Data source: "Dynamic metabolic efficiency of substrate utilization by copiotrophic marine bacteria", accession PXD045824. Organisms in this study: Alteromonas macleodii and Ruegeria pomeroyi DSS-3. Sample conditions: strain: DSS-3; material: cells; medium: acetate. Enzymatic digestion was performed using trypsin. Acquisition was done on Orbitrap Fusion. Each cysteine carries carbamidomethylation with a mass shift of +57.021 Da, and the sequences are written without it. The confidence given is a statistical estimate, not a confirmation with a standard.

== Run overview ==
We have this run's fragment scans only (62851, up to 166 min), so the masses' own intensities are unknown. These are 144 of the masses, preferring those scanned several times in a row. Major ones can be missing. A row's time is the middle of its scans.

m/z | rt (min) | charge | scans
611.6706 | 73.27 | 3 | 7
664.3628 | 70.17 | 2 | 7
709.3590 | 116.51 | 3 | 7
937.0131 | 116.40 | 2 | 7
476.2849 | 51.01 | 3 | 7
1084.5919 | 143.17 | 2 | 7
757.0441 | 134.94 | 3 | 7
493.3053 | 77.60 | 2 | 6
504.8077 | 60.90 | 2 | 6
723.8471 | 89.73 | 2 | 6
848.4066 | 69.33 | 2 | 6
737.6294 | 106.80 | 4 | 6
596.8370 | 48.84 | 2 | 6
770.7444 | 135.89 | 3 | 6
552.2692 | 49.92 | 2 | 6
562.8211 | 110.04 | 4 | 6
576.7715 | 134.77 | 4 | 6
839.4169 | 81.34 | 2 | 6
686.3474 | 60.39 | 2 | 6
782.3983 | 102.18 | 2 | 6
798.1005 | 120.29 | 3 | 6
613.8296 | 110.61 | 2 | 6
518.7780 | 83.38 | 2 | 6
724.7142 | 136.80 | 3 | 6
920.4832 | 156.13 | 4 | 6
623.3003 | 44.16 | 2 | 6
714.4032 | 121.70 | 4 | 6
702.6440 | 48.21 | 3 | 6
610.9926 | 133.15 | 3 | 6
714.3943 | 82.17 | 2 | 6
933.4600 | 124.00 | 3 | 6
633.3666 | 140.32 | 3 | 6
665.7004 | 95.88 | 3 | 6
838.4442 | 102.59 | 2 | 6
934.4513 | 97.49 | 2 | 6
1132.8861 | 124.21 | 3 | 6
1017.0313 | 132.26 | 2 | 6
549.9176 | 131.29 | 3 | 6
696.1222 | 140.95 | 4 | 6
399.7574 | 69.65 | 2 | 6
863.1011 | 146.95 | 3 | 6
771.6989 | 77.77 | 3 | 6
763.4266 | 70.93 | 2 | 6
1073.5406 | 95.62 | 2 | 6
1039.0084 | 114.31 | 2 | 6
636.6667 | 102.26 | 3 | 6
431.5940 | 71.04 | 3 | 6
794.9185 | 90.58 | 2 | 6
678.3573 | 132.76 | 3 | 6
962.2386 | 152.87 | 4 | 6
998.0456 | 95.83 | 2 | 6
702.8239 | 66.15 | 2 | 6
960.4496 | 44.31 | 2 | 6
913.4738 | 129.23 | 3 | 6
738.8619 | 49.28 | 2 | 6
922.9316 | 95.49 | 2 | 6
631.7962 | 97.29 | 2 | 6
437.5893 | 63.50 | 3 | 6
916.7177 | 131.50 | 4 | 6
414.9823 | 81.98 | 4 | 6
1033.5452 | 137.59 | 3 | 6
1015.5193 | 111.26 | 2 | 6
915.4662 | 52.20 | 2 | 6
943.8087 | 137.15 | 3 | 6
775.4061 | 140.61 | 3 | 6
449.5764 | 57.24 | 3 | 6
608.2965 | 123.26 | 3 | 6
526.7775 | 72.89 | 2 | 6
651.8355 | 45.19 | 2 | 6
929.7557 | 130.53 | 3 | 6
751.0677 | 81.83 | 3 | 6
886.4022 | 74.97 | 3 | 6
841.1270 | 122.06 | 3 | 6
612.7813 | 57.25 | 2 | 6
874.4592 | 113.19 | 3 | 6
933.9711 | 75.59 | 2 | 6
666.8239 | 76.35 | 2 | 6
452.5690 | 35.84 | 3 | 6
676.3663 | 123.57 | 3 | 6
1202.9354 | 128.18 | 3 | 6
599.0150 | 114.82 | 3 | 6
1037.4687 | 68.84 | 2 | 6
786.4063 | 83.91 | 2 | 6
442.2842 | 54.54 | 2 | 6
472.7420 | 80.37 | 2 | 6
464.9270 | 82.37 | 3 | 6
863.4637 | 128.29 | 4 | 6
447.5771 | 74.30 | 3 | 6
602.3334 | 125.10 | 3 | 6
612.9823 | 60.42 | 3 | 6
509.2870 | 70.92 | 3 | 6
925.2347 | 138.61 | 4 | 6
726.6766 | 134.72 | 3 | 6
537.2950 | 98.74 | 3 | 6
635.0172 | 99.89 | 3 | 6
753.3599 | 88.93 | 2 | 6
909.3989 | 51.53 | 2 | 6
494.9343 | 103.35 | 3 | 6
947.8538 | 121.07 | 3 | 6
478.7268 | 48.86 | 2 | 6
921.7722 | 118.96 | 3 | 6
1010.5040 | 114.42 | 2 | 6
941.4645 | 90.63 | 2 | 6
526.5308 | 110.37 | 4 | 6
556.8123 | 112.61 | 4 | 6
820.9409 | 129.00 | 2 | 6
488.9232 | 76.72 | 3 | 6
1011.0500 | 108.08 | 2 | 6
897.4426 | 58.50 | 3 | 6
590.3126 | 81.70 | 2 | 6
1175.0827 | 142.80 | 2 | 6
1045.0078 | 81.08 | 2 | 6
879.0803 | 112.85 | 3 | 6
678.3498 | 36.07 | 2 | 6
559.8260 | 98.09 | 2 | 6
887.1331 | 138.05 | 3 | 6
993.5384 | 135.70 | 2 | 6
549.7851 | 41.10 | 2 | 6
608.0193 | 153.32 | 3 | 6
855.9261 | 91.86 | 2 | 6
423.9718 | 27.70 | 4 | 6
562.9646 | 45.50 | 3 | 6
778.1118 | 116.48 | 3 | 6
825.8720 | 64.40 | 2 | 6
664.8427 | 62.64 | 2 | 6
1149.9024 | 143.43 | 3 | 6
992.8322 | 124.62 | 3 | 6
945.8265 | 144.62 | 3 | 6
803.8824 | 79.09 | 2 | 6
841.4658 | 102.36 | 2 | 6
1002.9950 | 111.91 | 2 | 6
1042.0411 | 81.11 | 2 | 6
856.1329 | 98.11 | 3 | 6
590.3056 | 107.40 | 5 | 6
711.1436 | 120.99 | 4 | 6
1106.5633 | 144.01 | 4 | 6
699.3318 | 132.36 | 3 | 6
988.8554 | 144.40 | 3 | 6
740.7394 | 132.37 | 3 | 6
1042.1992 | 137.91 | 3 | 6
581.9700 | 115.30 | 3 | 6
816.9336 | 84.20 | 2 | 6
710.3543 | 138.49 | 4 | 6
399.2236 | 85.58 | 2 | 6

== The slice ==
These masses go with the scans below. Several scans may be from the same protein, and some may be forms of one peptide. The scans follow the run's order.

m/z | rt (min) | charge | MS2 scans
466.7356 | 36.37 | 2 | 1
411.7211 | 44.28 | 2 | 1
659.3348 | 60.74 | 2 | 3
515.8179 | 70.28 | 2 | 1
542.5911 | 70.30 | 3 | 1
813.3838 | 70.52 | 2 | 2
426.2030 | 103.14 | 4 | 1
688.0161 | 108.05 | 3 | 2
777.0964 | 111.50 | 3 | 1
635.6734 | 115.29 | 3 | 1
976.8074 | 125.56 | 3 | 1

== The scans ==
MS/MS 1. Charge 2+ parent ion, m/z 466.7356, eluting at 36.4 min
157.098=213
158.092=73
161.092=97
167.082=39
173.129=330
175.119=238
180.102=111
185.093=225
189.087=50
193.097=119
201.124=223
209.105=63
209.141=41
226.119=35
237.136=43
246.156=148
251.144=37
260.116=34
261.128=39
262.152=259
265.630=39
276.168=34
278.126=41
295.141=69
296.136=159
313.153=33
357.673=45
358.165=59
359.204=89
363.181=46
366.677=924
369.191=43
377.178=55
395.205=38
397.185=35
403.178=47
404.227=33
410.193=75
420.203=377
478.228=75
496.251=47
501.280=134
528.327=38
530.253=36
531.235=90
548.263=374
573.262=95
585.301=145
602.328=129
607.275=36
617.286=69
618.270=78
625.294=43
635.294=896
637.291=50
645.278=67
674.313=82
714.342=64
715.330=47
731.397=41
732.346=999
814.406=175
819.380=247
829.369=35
Ions assigned: y7 at 732.35, y7²⁺ at 366.68, y6 at 635.29, y4 at 420.20, y5 at 548.26, a2 at 173.13, y8 at 819.38, y1 at 175.12, internal SP at 185.09, b2 at 201.12, internal SP-CO at 157.10, y5-NH3 at 531.24, y6-NH3 at 618.27, y8²⁺ at 410.19, y1-NH3 at 158.09, internal PSQ-H2O at 295.14, y6-H2O at 617.29, y7-H2O at 714.34, y7-NH3²⁺ at 358.17, y4-NH3 at 403.18, y3 at 363.18, y7-H2O²⁺ at 357.67, internal SP-H2O at 167.08, internal PSQ at 313.15
Likeliest peptide: ISPSQGGMR - firm, 99%
From: Thiol:disulfide interchange protein DsbD N-terminal domain-containing protein (SPO0295, Q5LX85)
Another precursor seems to contribute: STASHVPDTPQTR/3 at m/z 466.23, with b2 at 189.09, y2 at 276.17, y3 at 404.23, y4 at 501.28, y5 at 602.33, y7 at 814.41

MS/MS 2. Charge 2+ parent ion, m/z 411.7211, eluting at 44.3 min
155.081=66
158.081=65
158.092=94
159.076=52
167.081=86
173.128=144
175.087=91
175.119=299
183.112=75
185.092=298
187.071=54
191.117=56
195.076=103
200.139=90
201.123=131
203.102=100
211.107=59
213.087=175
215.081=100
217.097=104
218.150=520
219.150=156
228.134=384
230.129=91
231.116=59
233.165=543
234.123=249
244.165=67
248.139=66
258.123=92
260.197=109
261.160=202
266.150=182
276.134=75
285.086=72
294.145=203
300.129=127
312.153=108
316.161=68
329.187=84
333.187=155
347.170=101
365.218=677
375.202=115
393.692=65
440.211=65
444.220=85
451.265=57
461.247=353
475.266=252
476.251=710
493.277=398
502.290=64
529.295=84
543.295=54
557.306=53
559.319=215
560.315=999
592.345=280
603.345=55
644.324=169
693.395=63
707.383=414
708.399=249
Ions assigned: y4-NH3 at 476.25, y3 at 365.22, y2 at 218.15, y4 at 493.28, y5 at 592.35, y4-H2O at 475.27, b2-H2O at 213.09, y2-NH3 at 201.12, internal VQF at 375.20, b3-H2O at 312.15, internal QFA at 347.17, a2 at 203.10, y2-H2O at 200.14, b4-H2O at 440.21, y6 at 693.40
Likeliest peptide: ETVQFAK - firm, 99%
From: Uncharacterized protein (HW564_12380, A0A850LIW0)
Another precursor seems to contribute: IFVQSAR/2 at m/z 410.74, with y1 at 175.12, b2 at 261.16, y3 at 333.19, y4 at 461.25, y5 at 560.32, y6 at 707.38

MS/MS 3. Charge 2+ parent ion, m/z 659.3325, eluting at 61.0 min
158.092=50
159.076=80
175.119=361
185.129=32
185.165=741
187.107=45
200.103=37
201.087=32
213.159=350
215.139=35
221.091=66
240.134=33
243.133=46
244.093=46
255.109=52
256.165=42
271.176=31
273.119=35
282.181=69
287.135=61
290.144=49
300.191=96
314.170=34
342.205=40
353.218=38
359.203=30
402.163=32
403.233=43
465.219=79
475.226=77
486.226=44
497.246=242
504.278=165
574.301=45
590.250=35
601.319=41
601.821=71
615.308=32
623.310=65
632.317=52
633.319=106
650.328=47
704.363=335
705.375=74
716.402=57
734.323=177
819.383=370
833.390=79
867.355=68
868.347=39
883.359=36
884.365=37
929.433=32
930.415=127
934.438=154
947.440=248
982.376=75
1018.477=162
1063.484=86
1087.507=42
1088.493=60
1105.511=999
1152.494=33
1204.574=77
Ions assigned: y10 at 1105.51, a2 at 185.17, y7 at 819.38, y1 at 175.12, b2 at 213.16, y6 at 704.36, y8 at 947.44, y4 at 504.28, y9 at 1018.48, y8-NH3 at 930.42, y5 at 633.32, b3 at 300.19, internal SA at 159.08, y8-H2O²⁺ at 465.22, y11 at 1204.57, b3-H2O at 282.18, internal SAQ at 287.14, y10-NH3 at 1088.49, y1-NH3 at 158.09, y2 at 290.14, p-H2O²⁺ at 650.33, internal QD at 244.09, internal VS at 187.11, y3 at 403.23, y10-H2O at 1087.51, b4-H2O at 353.22, internal AQ at 200.10, y2-NH3 at 273.12, internal TL at 215.14, internal SAQD at 402.16, y8-H2O at 929.43, y5-H2O at 615.31, internal AE at 201.09
Likeliest peptide: IVSAQDAETLDR - firm, 99%
From: UDP-glucose/GDP-mannose dehydrogenase family protein (SPO0556, Q5LVY8)
Another precursor seems to contribute: AALETVCAEAGAR/2 at m/z 659.82, with b3 at 256.17, y7 at 734.32, y8 at 833.39, y9 at 934.44, y10 at 1063.48

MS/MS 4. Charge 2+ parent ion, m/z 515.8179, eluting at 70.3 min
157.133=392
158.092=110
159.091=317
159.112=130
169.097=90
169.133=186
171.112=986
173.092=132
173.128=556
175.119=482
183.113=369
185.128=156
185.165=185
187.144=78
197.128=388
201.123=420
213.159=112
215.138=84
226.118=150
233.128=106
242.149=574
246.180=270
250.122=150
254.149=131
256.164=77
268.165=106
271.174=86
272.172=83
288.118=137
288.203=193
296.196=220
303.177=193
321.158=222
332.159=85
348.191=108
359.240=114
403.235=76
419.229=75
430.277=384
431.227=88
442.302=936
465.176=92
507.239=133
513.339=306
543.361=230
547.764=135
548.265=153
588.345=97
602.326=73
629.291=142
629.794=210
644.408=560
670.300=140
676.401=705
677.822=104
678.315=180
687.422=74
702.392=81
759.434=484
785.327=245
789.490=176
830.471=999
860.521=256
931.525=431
Ions assigned: b2 at 171.11, y4 at 442.30, y6 at 676.40, b3 at 242.15, y5 at 513.34, y2 at 246.18, y8 at 860.52, internal PVV at 296.20, y7 at 789.49, internal AIY at 348.19, internal APV at 268.17, internal YAPV at 431.23, internal YAP at 332.16, internal AAI at 256.16, internal AAIY at 419.23
Likeliest peptide: VAAIYAPVVK - firm, 99%
From: UDP-glucose/GDP-mannose dehydrogenase family protein (SPO0556, Q5LVY8)
Another precursor seems to contribute: VTADTIAALR/2 at m/z 515.80, with y1 at 175.12, b2 at 201.12, y2 at 288.20, y3 at 359.24, y4 at 430.28, y5 at 543.36, y6 at 644.41, y7 at 759.43, y8 at 830.47

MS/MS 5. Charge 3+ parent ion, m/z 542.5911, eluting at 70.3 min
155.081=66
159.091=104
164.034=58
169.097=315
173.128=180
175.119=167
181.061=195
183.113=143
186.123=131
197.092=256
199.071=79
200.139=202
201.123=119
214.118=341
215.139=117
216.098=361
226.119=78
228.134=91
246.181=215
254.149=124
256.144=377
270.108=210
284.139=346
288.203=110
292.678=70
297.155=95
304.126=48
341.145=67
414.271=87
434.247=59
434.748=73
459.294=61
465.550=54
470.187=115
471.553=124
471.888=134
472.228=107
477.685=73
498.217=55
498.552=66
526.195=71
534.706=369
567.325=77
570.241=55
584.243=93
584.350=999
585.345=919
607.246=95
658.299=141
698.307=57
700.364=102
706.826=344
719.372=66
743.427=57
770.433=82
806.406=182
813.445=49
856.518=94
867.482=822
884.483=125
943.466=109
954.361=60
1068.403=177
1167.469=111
Ions assigned: y13²⁺ at 706.83, b2 at 214.12, b2-NH3 at 197.09, y2 at 246.18, internal PGD at 270.11, y7 at 806.41, y3²⁺ at 173.13, y12²⁺ at 658.30, y13³⁺ 13C at 471.89, a2 at 186.12, y13³⁺ at 471.55, internal PGDAE at 470.19, b11 at 1167.47, y8 at 943.47, internal PGDAEH at 607.25, b11²⁺ at 584.24, internal PGDA at 341.15, y6 at 719.37, y4 at 459.29, y13-NH3²⁺ at 698.31
Likeliest peptide: VNPGDAEHSMENVVK - firm, 99%
From: UDP-glucose/GDP-mannose dehydrogenase family protein (SPO0556, Q5LVY8)

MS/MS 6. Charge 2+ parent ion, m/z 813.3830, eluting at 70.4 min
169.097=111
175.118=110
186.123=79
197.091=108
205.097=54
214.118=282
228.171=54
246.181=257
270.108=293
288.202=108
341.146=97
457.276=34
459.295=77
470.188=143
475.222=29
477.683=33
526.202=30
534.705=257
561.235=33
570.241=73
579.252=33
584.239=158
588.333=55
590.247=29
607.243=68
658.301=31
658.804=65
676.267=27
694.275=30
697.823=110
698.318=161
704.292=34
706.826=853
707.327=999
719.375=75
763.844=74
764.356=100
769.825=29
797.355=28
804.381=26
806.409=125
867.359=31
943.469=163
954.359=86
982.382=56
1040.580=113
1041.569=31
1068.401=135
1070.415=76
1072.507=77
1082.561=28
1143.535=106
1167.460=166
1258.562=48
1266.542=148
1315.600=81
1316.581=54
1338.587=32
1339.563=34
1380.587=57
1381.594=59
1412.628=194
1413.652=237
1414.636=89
Same neutral mass as scan 5, in a different charge state and at about the same time. The peaks in common include that scan's b11²⁺, y2, y4, y6, y7, y8, y12²⁺ and y13²⁺.
Ions assigned: y13²⁺ 13C at 707.33, y13²⁺ at 706.83, internal PGD at 270.11, b2 at 214.12, y2 at 246.18, y13 at 1412.63, b11 at 1167.46, y8 at 943.47, y13-NH3²⁺ at 698.32, b11²⁺ at 584.24, internal PGDAE at 470.19, y7 at 806.41, y13-H2O²⁺ at 697.82, b2-NH3 at 197.09, y10 at 1143.54, internal PGDA at 341.15, y12 at 1315.60, a2 at 186.12, y9 at 1072.51, y4 at 459.30, y6 at 719.38, y14²⁺ at 763.84, internal PGDAEH at 607.24, b13 13C at 1381.59, b13 at 1380.59, y5 at 588.33, y2-H2O at 228.17, y11 at 1258.56, y12²⁺ at 658.30, p-H2O²⁺ at 804.38
Likeliest peptide: VNPGDAEHSMENVVK - firm, 99%
From: UDP-glucose/GDP-mannose dehydrogenase family protein (SPO0556, Q5LVY8)

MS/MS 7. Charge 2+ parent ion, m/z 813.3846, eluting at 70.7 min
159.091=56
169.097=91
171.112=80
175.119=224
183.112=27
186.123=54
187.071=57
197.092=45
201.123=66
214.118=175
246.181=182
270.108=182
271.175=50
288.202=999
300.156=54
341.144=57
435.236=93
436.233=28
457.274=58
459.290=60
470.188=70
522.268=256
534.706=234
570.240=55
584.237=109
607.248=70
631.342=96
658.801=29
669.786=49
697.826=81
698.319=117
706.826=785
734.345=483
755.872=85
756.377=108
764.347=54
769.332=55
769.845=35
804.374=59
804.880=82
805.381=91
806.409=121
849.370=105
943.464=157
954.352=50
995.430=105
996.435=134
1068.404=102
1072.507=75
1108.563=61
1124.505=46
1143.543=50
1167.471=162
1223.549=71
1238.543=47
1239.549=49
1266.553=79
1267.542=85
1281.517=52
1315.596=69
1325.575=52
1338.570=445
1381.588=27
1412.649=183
Same neutral mass as scan 5, at another charge and at about the same time. The peaks in common include scan 5's b2, b11, b11²⁺, y2, y4, y7, y8 and y13²⁺.
Ions assigned: y13²⁺ at 706.83, y13 at 1412.65, y2 at 246.18, internal PGD at 270.11, b2 at 214.12, b11 at 1167.47, y8 at 943.46, y7 at 806.41, y13-NH3²⁺ at 698.32, b11²⁺ at 584.24, p-H2O²⁺ 13C2 at 805.38, p-H2O²⁺ 13C at 804.88, y13-H2O²⁺ at 697.83, y9 at 1072.51, internal PGDAE at 470.19, internal PGDAEH at 607.25, y12 at 1315.60, y4 at 459.29, p-H2O²⁺ at 804.37, internal PGDA at 341.14, a2 at 186.12, b12 at 1281.52, y10 at 1143.54, b2-NH3 at 197.09
Likeliest peptide: VNPGDAEHSMENVVK - firm, 99%
From: UDP-glucose/GDP-mannose dehydrogenase family protein (SPO0556, Q5LVY8)

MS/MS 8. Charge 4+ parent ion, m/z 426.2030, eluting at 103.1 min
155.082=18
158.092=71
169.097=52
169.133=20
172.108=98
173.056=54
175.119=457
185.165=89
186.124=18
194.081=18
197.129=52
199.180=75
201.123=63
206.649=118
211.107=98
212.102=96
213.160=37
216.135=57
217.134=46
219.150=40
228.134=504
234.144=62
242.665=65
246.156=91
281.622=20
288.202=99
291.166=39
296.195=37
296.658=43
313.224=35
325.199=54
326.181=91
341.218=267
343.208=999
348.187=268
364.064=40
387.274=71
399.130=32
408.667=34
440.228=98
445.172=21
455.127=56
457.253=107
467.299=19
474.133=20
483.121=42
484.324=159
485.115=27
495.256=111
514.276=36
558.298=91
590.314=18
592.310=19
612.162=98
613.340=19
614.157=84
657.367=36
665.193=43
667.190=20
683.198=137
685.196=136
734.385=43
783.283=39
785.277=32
Ions assigned: no ion series assigned
Likeliest peptide: none found

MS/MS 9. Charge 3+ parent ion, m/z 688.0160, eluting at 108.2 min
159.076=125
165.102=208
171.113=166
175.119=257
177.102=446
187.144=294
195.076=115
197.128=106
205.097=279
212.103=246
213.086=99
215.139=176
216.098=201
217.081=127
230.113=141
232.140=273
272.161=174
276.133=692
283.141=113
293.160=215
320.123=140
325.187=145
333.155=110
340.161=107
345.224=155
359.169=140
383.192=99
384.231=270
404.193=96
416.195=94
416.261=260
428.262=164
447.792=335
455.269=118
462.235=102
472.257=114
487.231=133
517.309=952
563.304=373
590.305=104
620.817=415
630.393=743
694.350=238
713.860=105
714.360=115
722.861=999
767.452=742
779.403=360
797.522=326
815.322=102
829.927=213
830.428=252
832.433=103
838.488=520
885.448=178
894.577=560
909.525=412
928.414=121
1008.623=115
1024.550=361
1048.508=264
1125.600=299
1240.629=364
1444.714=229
Ions assigned: y14²⁺ at 722.86, y5 at 517.31, y6 at 630.39, y7 at 767.45, b3 at 276.13, y8 at 838.49, internal GF-CO at 177.10, y12²⁺ at 620.82, y9 at 909.53, y11²⁺ at 563.30, y12 at 1240.63, y10 at 1024.55, y15²⁺ at 779.40, y11 at 1125.60, internal TL-CO at 187.14, internal GF at 205.10, y2 at 232.14, y7²⁺ at 384.23, y4 at 416.26, y1 at 175.12, y16²⁺ 13C at 830.43, internal QT-H2O at 212.10, y13²⁺ at 694.35, y14 at 1444.71, y16²⁺ at 829.93, y17-NH3²⁺ at 885.45, internal TL at 215.14, y3 at 345.22, internal QT at 230.11, internal GFD at 320.12, b5-H2O at 487.23, internal DT at 217.08, y9²⁺ at 455.27, y14-H2O²⁺ 13C at 714.36, internal GFQ at 333.16, internal TL-H2O at 197.13, y14-H2O²⁺ at 713.86, b4 at 404.19
Likeliest peptide: AGFQTLGFDTDAAHITALGR - firm, 99%
From: UDP-glucose/GDP-mannose dehydrogenase family protein (SPO0556, Q5LVY8)
Another precursor seems to contribute: VATSVGDVVGPANPPLVTLVR/3 at m/z 687.73, with b2 at 171.11, b3 at 272.16, y7 at 797.52, y8 at 894.58, y9 at 1008.62

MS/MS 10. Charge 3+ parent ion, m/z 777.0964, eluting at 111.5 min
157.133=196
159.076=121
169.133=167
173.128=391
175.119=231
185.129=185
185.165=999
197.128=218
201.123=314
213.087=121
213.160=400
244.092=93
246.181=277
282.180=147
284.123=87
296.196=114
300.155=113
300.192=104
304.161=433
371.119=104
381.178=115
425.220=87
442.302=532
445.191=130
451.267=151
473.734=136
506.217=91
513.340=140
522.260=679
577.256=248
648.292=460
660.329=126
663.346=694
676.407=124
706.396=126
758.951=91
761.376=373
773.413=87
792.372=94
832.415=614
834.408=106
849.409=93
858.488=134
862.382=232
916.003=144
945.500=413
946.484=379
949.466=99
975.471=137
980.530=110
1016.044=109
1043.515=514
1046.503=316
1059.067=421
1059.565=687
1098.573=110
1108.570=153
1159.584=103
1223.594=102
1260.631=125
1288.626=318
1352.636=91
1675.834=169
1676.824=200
Relative to scan 4, the neutral mass is about 1298.65 Da heavier. Shared peaks include that scan's y2, y4, y5 and y6.
Ions assigned: a2 at 185.17, y20²⁺ 13C at 1059.57, y4 at 442.30, y20²⁺ at 1059.07, b2 at 213.16, y3²⁺ at 173.13, y2 at 246.18, b3-H2O at 282.18, y17²⁺ at 916.00, y5 at 513.34, y16²⁺ at 858.49, y6 at 676.41, internal PVV at 296.20, b3 at 300.19
Likeliest peptide: IVSAQDAETLDRVAAIYAPVVK - good, 90%
From: UDP-glucose/GDP-mannose dehydrogenase family protein (SPO0556, Q5LVY8)
Another precursor seems to contribute: SLEDYLAIAASDER/2 at m/z 776.88, with y1 at 175.12, b2 at 201.12, y2 at 304.16, b4 at 445.19, y4 at 506.22, y5 at 577.26, y6 at 648.29, y7 at 761.38, b7 at 792.37, y8 at 832.42, y9 at 945.50, y10 at 1108.57, y11 at 1223.59, y12 at 1352.64

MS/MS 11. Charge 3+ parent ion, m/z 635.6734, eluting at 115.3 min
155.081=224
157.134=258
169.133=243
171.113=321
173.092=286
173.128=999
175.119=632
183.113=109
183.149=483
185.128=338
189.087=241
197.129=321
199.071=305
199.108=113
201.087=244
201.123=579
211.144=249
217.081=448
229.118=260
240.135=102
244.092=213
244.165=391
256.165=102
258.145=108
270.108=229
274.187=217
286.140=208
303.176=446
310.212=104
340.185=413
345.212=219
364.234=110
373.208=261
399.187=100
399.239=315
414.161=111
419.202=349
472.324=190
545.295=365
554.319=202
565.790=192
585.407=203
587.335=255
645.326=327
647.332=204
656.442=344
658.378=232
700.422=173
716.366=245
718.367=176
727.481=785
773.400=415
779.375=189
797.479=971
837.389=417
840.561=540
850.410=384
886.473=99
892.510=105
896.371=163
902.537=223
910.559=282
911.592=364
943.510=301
Ions assigned: a2 at 173.13, y7 at 797.48, b2 at 201.12, internal PIE at 340.19, y2 at 244.17, y7²⁺ at 399.24, y8 at 910.56, y5 at 587.34, y3 at 345.21, internal PIEIT at 554.32, y6 at 700.42, b8 at 896.37, b2-H2O at 183.11, b3 at 258.15, internal VLP at 310.21, b3-H2O at 240.14
Likeliest peptide: SIGYTDQMVLPIEITPK - firm, 99%
From: Thiol:disulfide interchange protein DsbD N-terminal domain-containing protein (SPO0295, Q5LX85)

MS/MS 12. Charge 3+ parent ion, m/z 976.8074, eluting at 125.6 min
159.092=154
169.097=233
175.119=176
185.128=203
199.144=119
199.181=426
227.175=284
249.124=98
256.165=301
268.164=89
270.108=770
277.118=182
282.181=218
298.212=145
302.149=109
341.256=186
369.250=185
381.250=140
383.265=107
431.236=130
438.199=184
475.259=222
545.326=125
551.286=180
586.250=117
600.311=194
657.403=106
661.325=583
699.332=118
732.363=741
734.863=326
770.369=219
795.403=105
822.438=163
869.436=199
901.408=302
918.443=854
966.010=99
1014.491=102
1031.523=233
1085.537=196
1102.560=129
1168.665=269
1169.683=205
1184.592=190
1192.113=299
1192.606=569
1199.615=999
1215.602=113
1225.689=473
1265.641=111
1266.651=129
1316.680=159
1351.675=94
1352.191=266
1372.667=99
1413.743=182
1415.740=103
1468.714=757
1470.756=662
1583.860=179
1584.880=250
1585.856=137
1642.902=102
Ions assigned: y11 at 1199.62, y8 at 918.44, internal PGD at 270.11, y14 at 1468.71, y7 at 732.36, y6 at 661.33, y14²⁺ at 734.86, b10 at 901.41, internal PA at 169.10, y9 at 1031.52, y4 at 475.26, internal PAL at 282.18, b2 at 185.13, b12 at 1085.54, y11²⁺ at 600.31, b13 at 1184.59, internal PGDPA at 438.20, internal FE at 277.12, y1 at 175.12, immonium W at 159.09, y10 at 1102.56, b11 at 1014.49, internal FE-CO at 249.12
Likeliest peptide: IAMPSAGGSELAVFEPGDPALWAGEAQTR - firm, 99%
From: Thiol:disulfide interchange protein DsbD N-terminal domain-containing protein (SPO0295, Q5LX85)
Another precursor seems to contribute: VVGILGGMGPEATILLQQR/2 at m/z 976.55, with b2 at 199.14, b3 at 256.17, b4 at 369.25, y3 at 431.24, y5 at 657.40, y10 at 1168.67, y11 at 1225.69, y13 at 1413.74, y15 at 1583.86

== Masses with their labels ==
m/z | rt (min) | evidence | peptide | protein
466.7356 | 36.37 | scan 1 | ISPSQGGMR | Thiol:disulfide interchange protein DsbD N-terminal domain-containing protein (Q5LX85)
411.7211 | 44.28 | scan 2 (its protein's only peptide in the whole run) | ETVQFAK | Uncharacterized protein (A0A850LIW0) (rests on one peptide)
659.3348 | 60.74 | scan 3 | IVSAQDAETLDR | UDP-glucose/GDP-mannose dehydrogenase family protein (Q5LVY8)
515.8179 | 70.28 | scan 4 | VAAIYAPVVK | UDP-glucose/GDP-mannose dehydrogenase family protein (Q5LVY8)
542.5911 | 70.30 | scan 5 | VNPGDAEHSMENVVK | UDP-glucose/GDP-mannose dehydrogenase family protein (Q5LVY8)
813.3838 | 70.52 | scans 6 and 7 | VNPGDAEHSMENVVK | UDP-glucose/GDP-mannose dehydrogenase family protein (Q5LVY8)
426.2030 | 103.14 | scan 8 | unknown | -
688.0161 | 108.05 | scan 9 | AGFQTLGFDTDAAHITALGR | UDP-glucose/GDP-mannose dehydrogenase family protein (Q5LVY8)
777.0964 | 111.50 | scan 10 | IVSAQDAETLDRVAAIYAPVVK | UDP-glucose/GDP-mannose dehydrogenase family protein (Q5LVY8)
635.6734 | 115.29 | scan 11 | SIGYTDQMVLPIEITPK | Thiol:disulfide interchange protein DsbD N-terminal domain-containing protein (Q5LX85)
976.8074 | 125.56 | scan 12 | IAMPSAGGSELAVFEPGDPALWAGEAQTR | Thiol:disulfide interchange protein DsbD N-terminal domain-containing protein (Q5LX85)

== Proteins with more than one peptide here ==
- Scans 1, 11 and 12: 3 peptides of Thiol:disulfide interchange protein DsbD N-terminal domain-containing protein (SPO0295, Q5LX85). These scans cover residues 104-120, 185-193 and 198-226 of its 272 residues.
- Scans 3, 4, 5, 6, 7, 9 and 10: 5 peptides of UDP-glucose/GDP-mannose dehydrogenase family protein (SPO0556, Q5LVY8). These scans cover residues 39-58 and 167-203 of its 436 residues.